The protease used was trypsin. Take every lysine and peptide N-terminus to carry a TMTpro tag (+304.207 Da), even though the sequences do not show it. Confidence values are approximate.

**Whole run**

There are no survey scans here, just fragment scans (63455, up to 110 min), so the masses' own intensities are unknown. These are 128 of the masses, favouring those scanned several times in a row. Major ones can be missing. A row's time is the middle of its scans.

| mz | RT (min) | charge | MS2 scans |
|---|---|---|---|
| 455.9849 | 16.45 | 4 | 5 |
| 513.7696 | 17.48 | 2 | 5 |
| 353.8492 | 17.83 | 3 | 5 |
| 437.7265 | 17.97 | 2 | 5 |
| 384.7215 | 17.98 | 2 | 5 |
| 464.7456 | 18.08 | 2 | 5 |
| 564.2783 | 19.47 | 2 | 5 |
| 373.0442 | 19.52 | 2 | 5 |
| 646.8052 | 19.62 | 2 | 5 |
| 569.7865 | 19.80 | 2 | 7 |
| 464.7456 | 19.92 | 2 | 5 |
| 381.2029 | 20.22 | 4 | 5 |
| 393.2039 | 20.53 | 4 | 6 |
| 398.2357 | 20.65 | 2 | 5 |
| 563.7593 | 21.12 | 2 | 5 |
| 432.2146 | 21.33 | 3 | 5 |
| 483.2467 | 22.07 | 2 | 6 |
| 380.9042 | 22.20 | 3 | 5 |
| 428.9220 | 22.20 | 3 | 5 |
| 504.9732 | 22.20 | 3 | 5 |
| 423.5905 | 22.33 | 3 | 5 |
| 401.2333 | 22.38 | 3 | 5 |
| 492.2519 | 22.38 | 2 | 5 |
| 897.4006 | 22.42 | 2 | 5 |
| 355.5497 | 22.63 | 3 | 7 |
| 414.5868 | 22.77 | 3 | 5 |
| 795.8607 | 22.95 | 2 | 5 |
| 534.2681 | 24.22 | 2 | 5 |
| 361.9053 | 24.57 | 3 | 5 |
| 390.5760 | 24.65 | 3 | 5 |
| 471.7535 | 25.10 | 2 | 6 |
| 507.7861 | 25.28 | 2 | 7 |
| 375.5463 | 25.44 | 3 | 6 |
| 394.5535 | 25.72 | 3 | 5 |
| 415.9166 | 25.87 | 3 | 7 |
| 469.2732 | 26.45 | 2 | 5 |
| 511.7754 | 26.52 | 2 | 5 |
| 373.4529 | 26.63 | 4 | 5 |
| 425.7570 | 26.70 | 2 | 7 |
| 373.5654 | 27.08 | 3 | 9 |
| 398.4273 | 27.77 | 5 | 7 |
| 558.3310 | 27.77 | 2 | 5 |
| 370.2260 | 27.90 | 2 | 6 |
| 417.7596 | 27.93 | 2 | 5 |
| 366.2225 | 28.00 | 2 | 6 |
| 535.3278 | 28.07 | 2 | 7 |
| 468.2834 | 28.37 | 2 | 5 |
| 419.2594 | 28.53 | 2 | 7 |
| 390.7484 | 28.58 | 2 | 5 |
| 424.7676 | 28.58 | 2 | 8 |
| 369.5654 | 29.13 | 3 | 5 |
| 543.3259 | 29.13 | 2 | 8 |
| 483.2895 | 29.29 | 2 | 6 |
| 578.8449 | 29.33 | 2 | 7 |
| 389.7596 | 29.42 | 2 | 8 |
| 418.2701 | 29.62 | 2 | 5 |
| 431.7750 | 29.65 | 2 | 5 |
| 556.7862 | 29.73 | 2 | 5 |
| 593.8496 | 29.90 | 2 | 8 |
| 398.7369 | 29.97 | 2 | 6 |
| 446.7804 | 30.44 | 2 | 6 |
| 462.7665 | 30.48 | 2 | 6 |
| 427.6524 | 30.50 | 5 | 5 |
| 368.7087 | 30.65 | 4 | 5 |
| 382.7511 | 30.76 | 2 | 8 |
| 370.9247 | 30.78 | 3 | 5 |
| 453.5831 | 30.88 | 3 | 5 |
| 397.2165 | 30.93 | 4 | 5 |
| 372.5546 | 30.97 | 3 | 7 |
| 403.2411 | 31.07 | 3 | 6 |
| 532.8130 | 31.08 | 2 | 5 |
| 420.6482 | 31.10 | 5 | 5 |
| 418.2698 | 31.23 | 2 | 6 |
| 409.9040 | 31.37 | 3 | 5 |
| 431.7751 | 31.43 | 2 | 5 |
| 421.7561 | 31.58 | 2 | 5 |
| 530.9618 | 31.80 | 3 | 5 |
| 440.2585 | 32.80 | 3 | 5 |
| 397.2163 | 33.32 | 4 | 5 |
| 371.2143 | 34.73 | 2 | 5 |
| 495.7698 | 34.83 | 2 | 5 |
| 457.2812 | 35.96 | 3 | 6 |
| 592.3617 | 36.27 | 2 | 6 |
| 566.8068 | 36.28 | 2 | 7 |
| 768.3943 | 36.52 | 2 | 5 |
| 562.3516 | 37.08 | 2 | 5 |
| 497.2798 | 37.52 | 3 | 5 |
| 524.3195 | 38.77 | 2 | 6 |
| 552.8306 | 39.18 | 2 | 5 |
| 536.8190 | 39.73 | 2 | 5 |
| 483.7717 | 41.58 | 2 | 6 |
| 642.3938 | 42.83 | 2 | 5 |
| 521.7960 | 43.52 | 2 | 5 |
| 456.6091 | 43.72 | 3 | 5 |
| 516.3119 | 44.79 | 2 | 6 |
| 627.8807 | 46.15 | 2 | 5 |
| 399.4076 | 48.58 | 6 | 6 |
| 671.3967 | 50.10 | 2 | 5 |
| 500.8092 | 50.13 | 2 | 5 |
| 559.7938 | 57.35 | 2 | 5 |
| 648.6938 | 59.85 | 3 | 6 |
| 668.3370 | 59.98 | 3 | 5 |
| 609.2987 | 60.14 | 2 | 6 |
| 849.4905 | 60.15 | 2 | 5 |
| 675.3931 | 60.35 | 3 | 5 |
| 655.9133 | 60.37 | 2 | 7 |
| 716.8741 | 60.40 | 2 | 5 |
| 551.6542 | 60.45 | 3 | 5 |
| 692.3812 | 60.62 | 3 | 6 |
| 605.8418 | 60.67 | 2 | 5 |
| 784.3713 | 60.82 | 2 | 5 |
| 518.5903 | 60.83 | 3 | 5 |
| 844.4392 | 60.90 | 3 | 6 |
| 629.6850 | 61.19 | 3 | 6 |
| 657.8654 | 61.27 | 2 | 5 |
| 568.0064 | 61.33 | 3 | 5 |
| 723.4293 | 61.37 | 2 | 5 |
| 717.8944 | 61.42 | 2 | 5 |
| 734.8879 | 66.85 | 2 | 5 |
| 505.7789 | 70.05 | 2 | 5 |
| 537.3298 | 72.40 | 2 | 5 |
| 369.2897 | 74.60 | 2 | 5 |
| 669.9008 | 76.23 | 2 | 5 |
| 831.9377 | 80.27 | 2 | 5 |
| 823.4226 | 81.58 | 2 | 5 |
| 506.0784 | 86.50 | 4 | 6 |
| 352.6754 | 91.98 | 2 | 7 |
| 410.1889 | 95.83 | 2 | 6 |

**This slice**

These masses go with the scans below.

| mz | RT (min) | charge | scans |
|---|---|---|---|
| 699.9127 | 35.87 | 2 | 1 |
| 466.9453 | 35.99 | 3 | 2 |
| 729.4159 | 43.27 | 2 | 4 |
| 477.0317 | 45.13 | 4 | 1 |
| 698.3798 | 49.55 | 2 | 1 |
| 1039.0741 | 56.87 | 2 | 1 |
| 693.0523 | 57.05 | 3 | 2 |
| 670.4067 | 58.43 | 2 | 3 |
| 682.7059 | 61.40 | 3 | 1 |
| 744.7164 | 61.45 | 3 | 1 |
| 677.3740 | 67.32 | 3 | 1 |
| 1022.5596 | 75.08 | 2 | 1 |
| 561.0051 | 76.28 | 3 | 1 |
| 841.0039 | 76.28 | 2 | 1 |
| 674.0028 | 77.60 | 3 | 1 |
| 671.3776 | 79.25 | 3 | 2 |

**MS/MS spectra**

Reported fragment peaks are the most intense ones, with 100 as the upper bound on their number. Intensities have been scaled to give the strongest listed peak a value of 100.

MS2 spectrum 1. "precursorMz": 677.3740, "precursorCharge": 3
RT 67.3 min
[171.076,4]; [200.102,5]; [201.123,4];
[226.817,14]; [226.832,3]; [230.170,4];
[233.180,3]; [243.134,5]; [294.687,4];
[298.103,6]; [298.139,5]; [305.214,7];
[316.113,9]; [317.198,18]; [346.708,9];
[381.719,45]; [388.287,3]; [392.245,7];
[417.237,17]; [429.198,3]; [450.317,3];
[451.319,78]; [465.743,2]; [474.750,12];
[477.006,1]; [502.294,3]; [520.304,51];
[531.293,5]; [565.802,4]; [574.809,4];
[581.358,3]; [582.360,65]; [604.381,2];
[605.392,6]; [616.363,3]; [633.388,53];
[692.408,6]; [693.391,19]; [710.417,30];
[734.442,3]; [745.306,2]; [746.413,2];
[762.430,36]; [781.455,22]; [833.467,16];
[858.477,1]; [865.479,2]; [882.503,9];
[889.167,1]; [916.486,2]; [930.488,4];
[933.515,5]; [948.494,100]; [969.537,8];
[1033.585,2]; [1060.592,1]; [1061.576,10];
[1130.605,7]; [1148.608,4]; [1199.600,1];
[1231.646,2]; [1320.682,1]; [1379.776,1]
What each peak is:
y1: 451.32
y2: 582.36
y3: 710.42
y4: 781.46
y5: 882.50
y6: 969.54
b1: 392.25
b2: 520.30
b3: 633.39
b4: 762.43
b5: 833.47
b6: 948.49
b7: 1061.58
b8: 1148.61
b10: 1320.68
y3-H2O: 692.41
y3-NH3: 693.39
y5-NH3: 865.48
b2-H2O: 502.29
b3-NH3: 616.36
b6-H2O: 930.49
b8-H2O: 1130.61
b9-H2O: 1231.65
a3: 605.39
a7: 1033.59
internal AQ: 200.10
internal LS: 201.12
internal LE: 243.13
internal EAD-H2O: 298.10
internal EAD: 316.11
internal LEAD: 429.20
tag ion: 305.21
Assignment: SQLEADLSTAQMK
Probability: 99%
Other contenders: none

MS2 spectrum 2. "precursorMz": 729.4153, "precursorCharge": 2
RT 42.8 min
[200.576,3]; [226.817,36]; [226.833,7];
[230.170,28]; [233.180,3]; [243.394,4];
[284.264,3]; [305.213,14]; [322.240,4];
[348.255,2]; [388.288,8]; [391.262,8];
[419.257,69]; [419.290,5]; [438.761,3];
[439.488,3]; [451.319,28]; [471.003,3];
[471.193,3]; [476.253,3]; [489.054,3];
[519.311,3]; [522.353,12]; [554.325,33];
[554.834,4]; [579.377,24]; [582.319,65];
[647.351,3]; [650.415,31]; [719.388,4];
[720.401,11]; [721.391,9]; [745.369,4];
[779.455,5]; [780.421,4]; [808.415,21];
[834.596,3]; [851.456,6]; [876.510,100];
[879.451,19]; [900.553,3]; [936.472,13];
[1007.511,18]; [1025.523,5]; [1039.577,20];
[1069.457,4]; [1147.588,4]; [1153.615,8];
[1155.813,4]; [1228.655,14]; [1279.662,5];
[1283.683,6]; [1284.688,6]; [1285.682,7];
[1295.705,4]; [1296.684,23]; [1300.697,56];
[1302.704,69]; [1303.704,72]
What each peak is:
y1: 451.32
y2: 522.35
y3: 579.38
y4: 650.42
y5: 779.46
y6: 876.51
y6++: 438.76
y7: 1039.58
b1: 419.26
b2: 582.32
b4: 808.42
b5: 879.45
b6: 936.47
b7: 1007.51
a1: 391.26
a2: 554.33
a4: 780.42
a5: 851.46
tag ion: 305.21
Assignment: NYPEAGAK
Probability: 99%
Other contenders: none

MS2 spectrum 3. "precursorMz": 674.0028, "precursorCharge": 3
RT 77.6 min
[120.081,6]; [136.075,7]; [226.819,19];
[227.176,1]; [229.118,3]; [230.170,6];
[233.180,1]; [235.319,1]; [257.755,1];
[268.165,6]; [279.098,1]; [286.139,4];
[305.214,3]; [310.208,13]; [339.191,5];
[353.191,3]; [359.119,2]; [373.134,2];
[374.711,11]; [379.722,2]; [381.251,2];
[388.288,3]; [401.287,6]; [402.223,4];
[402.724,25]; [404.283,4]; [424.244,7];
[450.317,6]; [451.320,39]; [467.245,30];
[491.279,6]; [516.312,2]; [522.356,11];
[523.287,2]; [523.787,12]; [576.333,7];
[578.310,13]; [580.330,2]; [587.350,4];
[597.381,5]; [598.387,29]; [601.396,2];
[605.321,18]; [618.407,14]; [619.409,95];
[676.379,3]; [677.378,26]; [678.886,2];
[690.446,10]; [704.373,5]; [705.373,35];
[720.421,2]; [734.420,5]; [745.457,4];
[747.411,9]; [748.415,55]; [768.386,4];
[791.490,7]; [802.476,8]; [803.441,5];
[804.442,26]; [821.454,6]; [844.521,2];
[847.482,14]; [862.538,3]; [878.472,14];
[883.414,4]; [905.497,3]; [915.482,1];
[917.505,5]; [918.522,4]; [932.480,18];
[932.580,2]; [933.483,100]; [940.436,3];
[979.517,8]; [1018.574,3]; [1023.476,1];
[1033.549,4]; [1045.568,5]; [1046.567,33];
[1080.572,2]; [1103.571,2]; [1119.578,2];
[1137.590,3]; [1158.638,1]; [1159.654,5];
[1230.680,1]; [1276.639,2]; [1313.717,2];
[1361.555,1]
What each peak is:
y3: 401.29
y4: 516.31
y5: 587.35
y6: 734.42
y7: 821.45
y8: 878.47
y9: 979.52
y10: 1080.57
y11: 1137.59
b2: 491.28
b3: 605.32
b4: 768.39
b5: 883.41
b6: 940.44
y7-H2O: 803.44
y7-H2O++: 402.22
y11-H2O: 1119.58
b7-H2O: 1023.48
imm(F): 120.08
imm(Y): 136.08
tag ion: 305.21
Assignment: GENYDGTTGSFADLLR
Probability: 90%
Other contenders: none
Probably co-isolated: TGDVAVADADGFFK (3+, m/z 674.37): y1 451.32, b3 578.31, y2 598.39, b4 677.38, y3 745.46, b5 748.42, y4 802.48, b6 847.48, y5 917.51, b7 918.52, b8 1033.55, y7 1103.57, b11 1276.64

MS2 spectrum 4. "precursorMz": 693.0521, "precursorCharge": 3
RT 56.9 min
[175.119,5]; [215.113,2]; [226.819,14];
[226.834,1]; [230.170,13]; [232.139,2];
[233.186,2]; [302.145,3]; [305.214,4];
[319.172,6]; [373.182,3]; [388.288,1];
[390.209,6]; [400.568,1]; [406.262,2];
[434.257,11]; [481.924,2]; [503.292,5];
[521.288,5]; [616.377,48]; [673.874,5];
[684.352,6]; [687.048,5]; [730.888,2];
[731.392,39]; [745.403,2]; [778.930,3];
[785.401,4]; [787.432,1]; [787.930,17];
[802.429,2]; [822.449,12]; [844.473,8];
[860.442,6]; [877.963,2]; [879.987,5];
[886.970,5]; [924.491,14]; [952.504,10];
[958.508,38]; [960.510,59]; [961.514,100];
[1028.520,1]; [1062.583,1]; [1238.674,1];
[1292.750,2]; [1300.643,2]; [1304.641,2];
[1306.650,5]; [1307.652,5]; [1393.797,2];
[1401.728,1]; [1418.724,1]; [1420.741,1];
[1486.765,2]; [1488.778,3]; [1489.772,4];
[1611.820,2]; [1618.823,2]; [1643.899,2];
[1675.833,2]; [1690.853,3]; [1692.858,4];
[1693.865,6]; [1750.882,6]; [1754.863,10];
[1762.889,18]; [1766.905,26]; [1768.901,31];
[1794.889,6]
What each peak is:
y1: 175.12
y2: 232.14
y3: 319.17
y4: 390.21
y5: 503.29
y6: 616.38
y8: 860.44
y9: 1292.75
y10: 1393.80
y11++: 778.93
y12: 1643.90
y12++: 822.45
b1: 434.26
b2: 521.29
b3: 684.35
b4: 785.40
b6++: 673.87
b8++: 787.93
b9++: 844.47
b10++: 879.99
y2-NH3: 215.11
y3-NH3: 302.15
y4-NH3: 373.18
a1: 406.26
precursor-H2O+++: 687.05
tag ion: 305.21
Assignment: ESYTKEDLLASGR
Probability: 99%
Other contenders: none

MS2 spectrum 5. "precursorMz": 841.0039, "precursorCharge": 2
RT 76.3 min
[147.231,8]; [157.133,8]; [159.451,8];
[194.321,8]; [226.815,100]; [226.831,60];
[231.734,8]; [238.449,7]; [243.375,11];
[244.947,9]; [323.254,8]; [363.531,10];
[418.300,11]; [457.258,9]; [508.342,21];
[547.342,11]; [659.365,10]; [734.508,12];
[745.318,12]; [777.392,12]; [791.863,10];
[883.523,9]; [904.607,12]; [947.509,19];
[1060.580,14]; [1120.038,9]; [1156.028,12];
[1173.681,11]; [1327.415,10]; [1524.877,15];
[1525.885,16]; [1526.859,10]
What each peak is:
y2: 508.34
y4: 734.51
y6: 904.61
b1: 418.30
b2: 547.34
b4: 777.39
b6: 947.51
b7: 1060.58
b8: 1173.68
Assignment: LEDDGILIGK
Probability: 50%
Other contenders: LEDDGILLGK (50%)
The I/L forms fit the peaks equally well.

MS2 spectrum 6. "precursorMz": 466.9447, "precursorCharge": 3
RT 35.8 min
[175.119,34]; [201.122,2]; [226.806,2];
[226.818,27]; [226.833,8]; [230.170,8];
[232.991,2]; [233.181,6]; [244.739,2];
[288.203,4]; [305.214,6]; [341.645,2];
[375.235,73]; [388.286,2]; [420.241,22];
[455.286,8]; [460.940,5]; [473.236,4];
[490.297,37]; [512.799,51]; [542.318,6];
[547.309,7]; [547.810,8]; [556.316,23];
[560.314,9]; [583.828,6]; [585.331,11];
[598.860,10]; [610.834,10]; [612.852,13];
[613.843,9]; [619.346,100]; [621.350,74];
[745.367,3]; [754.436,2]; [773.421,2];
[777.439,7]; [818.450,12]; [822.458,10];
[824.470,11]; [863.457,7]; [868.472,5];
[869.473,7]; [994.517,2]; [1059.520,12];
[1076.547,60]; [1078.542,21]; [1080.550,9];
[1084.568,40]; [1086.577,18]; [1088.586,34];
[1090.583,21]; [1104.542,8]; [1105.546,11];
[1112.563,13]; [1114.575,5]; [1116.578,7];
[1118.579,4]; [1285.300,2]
What each peak is:
y1: 175.12
y2: 288.20
y3: 375.24
y6++: 490.30
b1: 420.24
b3++: 455.29
b4++: 512.80
b5++: 556.32
b6++: 612.85
y4-NH3: 473.24
b5-H2O++: 547.31
precursor-H2O+++: 460.94
tag ion: 305.21
b5-H2O++ M+1: 547.81
Assignment: DGKDSLR
Probability: 95%
Other contenders: none

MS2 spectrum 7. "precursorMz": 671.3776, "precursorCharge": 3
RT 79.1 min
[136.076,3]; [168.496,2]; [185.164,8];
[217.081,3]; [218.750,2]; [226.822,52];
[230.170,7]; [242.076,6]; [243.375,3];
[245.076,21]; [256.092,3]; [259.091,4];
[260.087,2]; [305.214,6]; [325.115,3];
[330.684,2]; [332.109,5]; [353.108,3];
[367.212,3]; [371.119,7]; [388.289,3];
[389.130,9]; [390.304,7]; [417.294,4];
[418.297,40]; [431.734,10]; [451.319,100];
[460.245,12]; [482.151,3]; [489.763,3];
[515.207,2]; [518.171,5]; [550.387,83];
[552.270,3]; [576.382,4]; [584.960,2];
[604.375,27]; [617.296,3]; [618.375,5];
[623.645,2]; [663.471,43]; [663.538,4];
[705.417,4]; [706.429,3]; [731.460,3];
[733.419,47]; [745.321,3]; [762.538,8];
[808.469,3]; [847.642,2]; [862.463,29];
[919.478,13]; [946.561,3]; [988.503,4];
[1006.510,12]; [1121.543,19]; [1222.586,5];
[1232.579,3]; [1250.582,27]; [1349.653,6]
What each peak is:
y1: 451.32
y2: 550.39
y3: 663.47
y4: 762.54
b1: 418.30
b2: 604.38
b3: 733.42
b4: 862.46
b5: 919.48
b6: 1006.51
b7: 1121.54
b8: 1250.58
b9: 1349.65
b6-H2O: 988.50
b8-H2O: 1232.58
a1: 390.30
a2: 576.38
a3: 705.42
a8: 1222.59
internal DE-CO: 217.08
internal GSD-H2O: 242.08
internal DE: 245.08
internal EE: 259.09
internal GSD: 260.09
internal SDE: 332.11
internal EGSD: 389.13
tag ion: 305.21
Assignment: IWEEGSDEVLVK
Probability: 99%
Other contenders: none

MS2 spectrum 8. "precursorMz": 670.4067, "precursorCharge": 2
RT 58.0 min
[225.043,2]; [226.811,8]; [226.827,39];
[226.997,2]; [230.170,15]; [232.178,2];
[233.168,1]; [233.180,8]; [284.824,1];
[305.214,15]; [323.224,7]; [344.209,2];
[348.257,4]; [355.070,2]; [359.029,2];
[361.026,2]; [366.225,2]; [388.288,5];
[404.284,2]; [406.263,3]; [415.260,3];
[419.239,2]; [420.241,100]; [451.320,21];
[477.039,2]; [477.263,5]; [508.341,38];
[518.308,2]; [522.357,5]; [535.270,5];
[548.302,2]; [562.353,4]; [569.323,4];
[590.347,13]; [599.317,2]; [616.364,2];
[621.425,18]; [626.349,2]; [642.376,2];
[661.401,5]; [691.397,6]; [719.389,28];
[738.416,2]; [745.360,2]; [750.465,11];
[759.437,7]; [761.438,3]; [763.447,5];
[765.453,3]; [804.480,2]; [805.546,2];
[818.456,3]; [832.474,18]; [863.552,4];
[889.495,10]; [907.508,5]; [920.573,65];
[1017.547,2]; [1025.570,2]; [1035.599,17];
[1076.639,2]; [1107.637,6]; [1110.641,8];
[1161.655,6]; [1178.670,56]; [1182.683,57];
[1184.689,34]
What each peak is:
y1: 451.32
y2: 508.34
y3: 621.43
y4: 750.47
y5: 863.55
y6: 920.57
b1: 420.24
b2: 477.26
b3: 590.35
b4: 719.39
b5: 832.47
b6: 889.50
a3: 562.35
a4: 691.40
a5: 804.48
precursor-H2O++: 661.40
tag ion: 305.21
Assignment: N[+0.9840]GLEIGK
Probability: 99%
Other contenders: none

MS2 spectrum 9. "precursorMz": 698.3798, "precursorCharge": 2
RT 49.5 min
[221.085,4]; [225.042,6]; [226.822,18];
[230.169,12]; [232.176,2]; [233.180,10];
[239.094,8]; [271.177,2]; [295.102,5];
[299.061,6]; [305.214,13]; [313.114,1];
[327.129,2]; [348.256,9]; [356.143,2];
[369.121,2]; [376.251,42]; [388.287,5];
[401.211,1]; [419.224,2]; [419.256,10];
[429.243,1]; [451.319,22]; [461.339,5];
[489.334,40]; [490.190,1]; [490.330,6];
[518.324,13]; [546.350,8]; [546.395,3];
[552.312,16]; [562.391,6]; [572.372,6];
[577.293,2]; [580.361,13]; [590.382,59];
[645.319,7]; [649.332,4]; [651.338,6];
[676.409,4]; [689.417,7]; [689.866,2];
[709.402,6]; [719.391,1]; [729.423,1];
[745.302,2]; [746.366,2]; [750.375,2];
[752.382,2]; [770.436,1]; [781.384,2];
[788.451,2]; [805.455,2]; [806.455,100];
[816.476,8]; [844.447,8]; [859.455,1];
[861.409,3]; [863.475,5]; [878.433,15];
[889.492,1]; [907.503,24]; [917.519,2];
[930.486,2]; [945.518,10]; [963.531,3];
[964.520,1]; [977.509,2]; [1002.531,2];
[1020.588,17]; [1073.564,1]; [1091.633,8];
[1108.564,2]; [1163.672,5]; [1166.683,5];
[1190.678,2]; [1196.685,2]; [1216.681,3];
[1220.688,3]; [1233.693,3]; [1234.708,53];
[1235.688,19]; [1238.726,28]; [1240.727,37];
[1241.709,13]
What each peak is:
y4: 552.31
y7: 781.38
y8: 878.43
y9: 977.51
b1: 419.26
b2: 518.32
b5: 729.42
b6: 844.45
b8: 1108.56
y2-NH3: 271.18
y5-H2O: 649.33
y8-NH3: 861.41
a2: 490.33
precursor-NH3++: 689.87
tag ion: 305.21
Assignment: NVPGGDYTIR
Probability: 90%
Other contenders: none

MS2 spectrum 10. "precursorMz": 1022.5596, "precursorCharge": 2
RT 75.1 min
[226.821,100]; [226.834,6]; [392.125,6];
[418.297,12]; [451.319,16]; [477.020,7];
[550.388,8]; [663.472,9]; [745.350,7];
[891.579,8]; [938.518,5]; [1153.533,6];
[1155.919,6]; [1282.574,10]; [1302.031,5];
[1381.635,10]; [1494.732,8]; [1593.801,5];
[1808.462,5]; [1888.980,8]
Relative to scan 7, this peptide measures about 31.99 Da heavier. Recurring here: that scan's b1, y1, y2 and y3. Shifted by that mass: that scan's b7 to 1153.53, b8 to 1282.57, b9 to 1381.64.
What each peak is:
y1: 451.32
y2: 550.39
y3: 663.47
y5: 891.58
b1: 418.30
b7: 1153.53
b8: 1282.57
b9: 1381.64
b10: 1494.73
b11: 1593.80
Assignment: IW[+31.9898]EEGSDEVLVK
Probability: 80%
Other contenders: none

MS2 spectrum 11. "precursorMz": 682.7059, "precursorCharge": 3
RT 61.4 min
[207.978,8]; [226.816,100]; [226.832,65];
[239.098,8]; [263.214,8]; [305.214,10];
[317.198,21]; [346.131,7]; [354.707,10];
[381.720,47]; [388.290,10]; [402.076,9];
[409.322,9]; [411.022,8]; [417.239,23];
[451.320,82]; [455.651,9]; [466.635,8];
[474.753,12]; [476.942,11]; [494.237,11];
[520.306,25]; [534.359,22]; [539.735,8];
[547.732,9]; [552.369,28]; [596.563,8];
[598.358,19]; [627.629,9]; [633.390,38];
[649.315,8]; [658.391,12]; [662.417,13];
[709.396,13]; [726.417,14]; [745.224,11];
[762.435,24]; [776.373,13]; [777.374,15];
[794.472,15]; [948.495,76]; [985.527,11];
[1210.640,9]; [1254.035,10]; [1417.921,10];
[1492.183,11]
Compared with scan 1, this peptide measures about 16.00 Da heavier. The peaks in common include scan 1's b2, b3, b4, b6 and y1. Shifted by that mass: scan 1's y2 to 598.36, y3 to 726.42, y6 to 985.53.
What each peak is:
y1: 451.32
y2: 598.36
y3: 726.42
y6: 985.53
b2: 520.31
b3: 633.39
b4: 762.44
b6: 948.50
y2-CH4SO: 534.36
y3-CH4SO: 662.42
y3-NH3: 709.40
tag ion: 305.21
Assignment: SQLEADLSTAQM[+15.9949]K
Probability: 99%
Other contenders: none

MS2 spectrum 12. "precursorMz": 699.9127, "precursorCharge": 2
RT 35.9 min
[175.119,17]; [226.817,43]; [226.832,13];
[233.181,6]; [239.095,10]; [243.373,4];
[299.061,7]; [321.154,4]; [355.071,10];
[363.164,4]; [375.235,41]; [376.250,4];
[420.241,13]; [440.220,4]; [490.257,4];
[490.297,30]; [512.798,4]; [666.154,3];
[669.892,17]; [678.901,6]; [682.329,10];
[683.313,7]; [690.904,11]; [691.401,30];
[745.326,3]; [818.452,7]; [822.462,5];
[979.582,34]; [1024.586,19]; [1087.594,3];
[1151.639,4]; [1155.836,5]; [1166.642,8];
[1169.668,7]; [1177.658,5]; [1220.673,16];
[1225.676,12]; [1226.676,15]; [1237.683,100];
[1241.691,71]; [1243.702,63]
The same neutral mass as scan 6, in a different charge state and at about the same time. Recurring here: that scan's b1, b4++, y1, y3 and y6++.
What each peak is:
y1: 175.12
y3: 375.24
y4: 490.26
y6: 979.58
y6++: 490.30
b1: 420.24
b4: 1024.59
b4++: 512.80
precursor-H2O++: 690.90
precursor-NH3++: 691.40
Assignment: DGKDSLR
Probability: 80%
Other contenders: none

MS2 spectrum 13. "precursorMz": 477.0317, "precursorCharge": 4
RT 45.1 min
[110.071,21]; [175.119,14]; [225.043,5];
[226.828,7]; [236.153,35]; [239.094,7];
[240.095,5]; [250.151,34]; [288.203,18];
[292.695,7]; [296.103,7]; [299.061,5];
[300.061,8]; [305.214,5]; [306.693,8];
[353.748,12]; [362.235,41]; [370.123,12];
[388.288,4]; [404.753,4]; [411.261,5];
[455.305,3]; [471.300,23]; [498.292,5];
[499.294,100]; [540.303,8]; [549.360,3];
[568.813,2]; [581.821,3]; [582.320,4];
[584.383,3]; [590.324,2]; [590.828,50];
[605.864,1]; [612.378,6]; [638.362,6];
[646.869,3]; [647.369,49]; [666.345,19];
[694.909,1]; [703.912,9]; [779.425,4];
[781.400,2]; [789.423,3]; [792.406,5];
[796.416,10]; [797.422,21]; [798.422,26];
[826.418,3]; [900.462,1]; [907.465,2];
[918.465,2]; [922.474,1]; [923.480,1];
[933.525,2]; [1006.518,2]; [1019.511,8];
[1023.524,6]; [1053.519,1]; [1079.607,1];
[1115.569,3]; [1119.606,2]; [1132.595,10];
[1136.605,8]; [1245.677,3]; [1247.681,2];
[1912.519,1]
What each peak is:
y1: 175.12
y3++: 353.75
y4++: 411.26
y6: 1079.61
y6++: 540.30
y7++: 590.83
y8++: 647.37
y9++: 703.91
b1: 362.24
b2: 499.29
b2++: 250.15
b3: 612.38
b3++: 306.69
y5-NH3: 933.53
y7-H2O++: 581.82
y7-NH3++: 582.32
y8-H2O++: 638.36
y9-H2O++: 694.91
b5-H2O++: 404.75
a2: 471.30
a3: 584.38
imm(H): 110.07
tag ion: 305.21
Assignment: GHILTEEDKVR
Probability: 99%
Other contenders: none

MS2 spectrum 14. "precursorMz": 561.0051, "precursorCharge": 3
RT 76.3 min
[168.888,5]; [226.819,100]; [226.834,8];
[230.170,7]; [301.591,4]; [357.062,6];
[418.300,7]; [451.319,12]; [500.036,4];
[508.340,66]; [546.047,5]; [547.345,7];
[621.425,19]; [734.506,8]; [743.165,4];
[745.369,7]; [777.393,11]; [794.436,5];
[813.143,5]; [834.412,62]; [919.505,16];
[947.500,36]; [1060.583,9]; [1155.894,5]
What each peak is:
y1: 451.32
y2: 508.34
y3: 621.43
y4: 734.51
b1: 418.30
b2: 547.35
b4: 777.39
b5: 834.41
b6: 947.50
b7: 1060.58
a6: 919.51
Assignment: LEDDGILIGK
Probability: 50%
Other contenders: LEDDGILLGK (50%)
The I/L forms fit the peaks equally well.

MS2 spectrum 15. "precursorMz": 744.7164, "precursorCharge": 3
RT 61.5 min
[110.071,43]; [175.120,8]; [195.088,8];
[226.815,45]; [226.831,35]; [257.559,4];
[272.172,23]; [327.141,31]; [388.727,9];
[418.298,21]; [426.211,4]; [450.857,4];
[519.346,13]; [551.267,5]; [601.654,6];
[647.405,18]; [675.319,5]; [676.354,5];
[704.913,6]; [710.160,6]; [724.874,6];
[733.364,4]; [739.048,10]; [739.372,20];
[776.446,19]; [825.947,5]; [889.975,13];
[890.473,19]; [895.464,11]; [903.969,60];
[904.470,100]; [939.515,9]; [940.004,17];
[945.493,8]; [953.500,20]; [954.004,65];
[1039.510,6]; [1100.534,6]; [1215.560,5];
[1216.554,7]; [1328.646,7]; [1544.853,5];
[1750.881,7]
What each peak is:
y3: 327.14
y4: 426.21
y9: 1100.53
y10: 1215.56
y11: 1328.65
b1: 418.30
b2: 519.35
b3: 647.41
b4: 776.45
b12++: 903.97
b13++: 953.50
b12-NH3++: 895.46
precursor-NH3+++: 739.05
imm(H): 110.07
b12++ M+1: 904.47
y10 M+1: 1216.55
Assignment: LTQEQLDNFRQEVHGN
Probability: 99%
Other contenders: none

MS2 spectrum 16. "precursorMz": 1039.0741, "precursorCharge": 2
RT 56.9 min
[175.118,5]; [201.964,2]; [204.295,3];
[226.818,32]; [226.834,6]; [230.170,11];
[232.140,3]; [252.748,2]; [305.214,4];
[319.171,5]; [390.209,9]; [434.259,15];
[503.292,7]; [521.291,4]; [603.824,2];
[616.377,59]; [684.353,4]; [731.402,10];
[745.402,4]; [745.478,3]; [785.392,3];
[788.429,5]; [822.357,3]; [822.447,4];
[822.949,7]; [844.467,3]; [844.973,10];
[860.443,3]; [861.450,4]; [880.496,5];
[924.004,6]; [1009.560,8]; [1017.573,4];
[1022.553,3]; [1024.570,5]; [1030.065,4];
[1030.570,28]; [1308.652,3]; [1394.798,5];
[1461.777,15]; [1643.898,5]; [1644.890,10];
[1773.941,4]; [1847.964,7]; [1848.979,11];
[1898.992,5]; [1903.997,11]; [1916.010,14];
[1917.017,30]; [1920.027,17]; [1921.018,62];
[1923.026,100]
The same neutral mass as scan 4, in a different charge state and at about the same time. Recurring here: that scan's y2, y3, y4, y5, y6, y8, y12 and y12++.
What each peak is:
y1: 175.12
y2: 232.14
y3: 319.17
y4: 390.21
y5: 503.29
y6: 616.38
y7: 731.40
y8: 860.44
y12: 1643.90
y12++: 822.45
b1: 434.26
b2: 521.29
b3: 684.35
b4: 785.39
b7: 1461.78
b9++: 844.47
precursor-H2O++: 1030.07
precursor-NH3++: 1030.57
tag ion: 305.21
y12++ M+1: 822.95
y8 M+1: 861.45
Assignment: ESYTKEDLLASGR
Probability: 99%
Other contenders: none

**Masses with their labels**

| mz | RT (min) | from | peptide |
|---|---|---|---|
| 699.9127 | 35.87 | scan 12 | DGKDSLR (uncertain) |
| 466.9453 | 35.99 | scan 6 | DGKDSLR |
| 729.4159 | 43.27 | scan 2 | NYPEAGAK |
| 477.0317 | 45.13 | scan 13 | GHILTEEDKVR |
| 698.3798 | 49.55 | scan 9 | NVPGGDYTIR |
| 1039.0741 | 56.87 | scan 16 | ESYTKEDLLASGR |
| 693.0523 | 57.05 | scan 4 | ESYTKEDLLASGR |
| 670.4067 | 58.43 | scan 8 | N[+0.9840]GLEIGK |
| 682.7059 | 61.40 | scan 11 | SQLEADLSTAQM[+15.9949]K |
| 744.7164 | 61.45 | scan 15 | LTQEQLDNFRQEVHGN |
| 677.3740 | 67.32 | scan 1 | SQLEADLSTAQMK |
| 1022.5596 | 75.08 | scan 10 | IW[+31.9898]EEGSDEVLVK (uncertain) |
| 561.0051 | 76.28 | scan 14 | LEDDGILIGK (I or L uncertain) |
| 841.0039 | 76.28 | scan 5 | LEDDGILIGK (I or L uncertain) |
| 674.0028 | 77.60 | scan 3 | GENYDGTTGSFADLLR |
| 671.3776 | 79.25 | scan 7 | IWEEGSDEVLVK |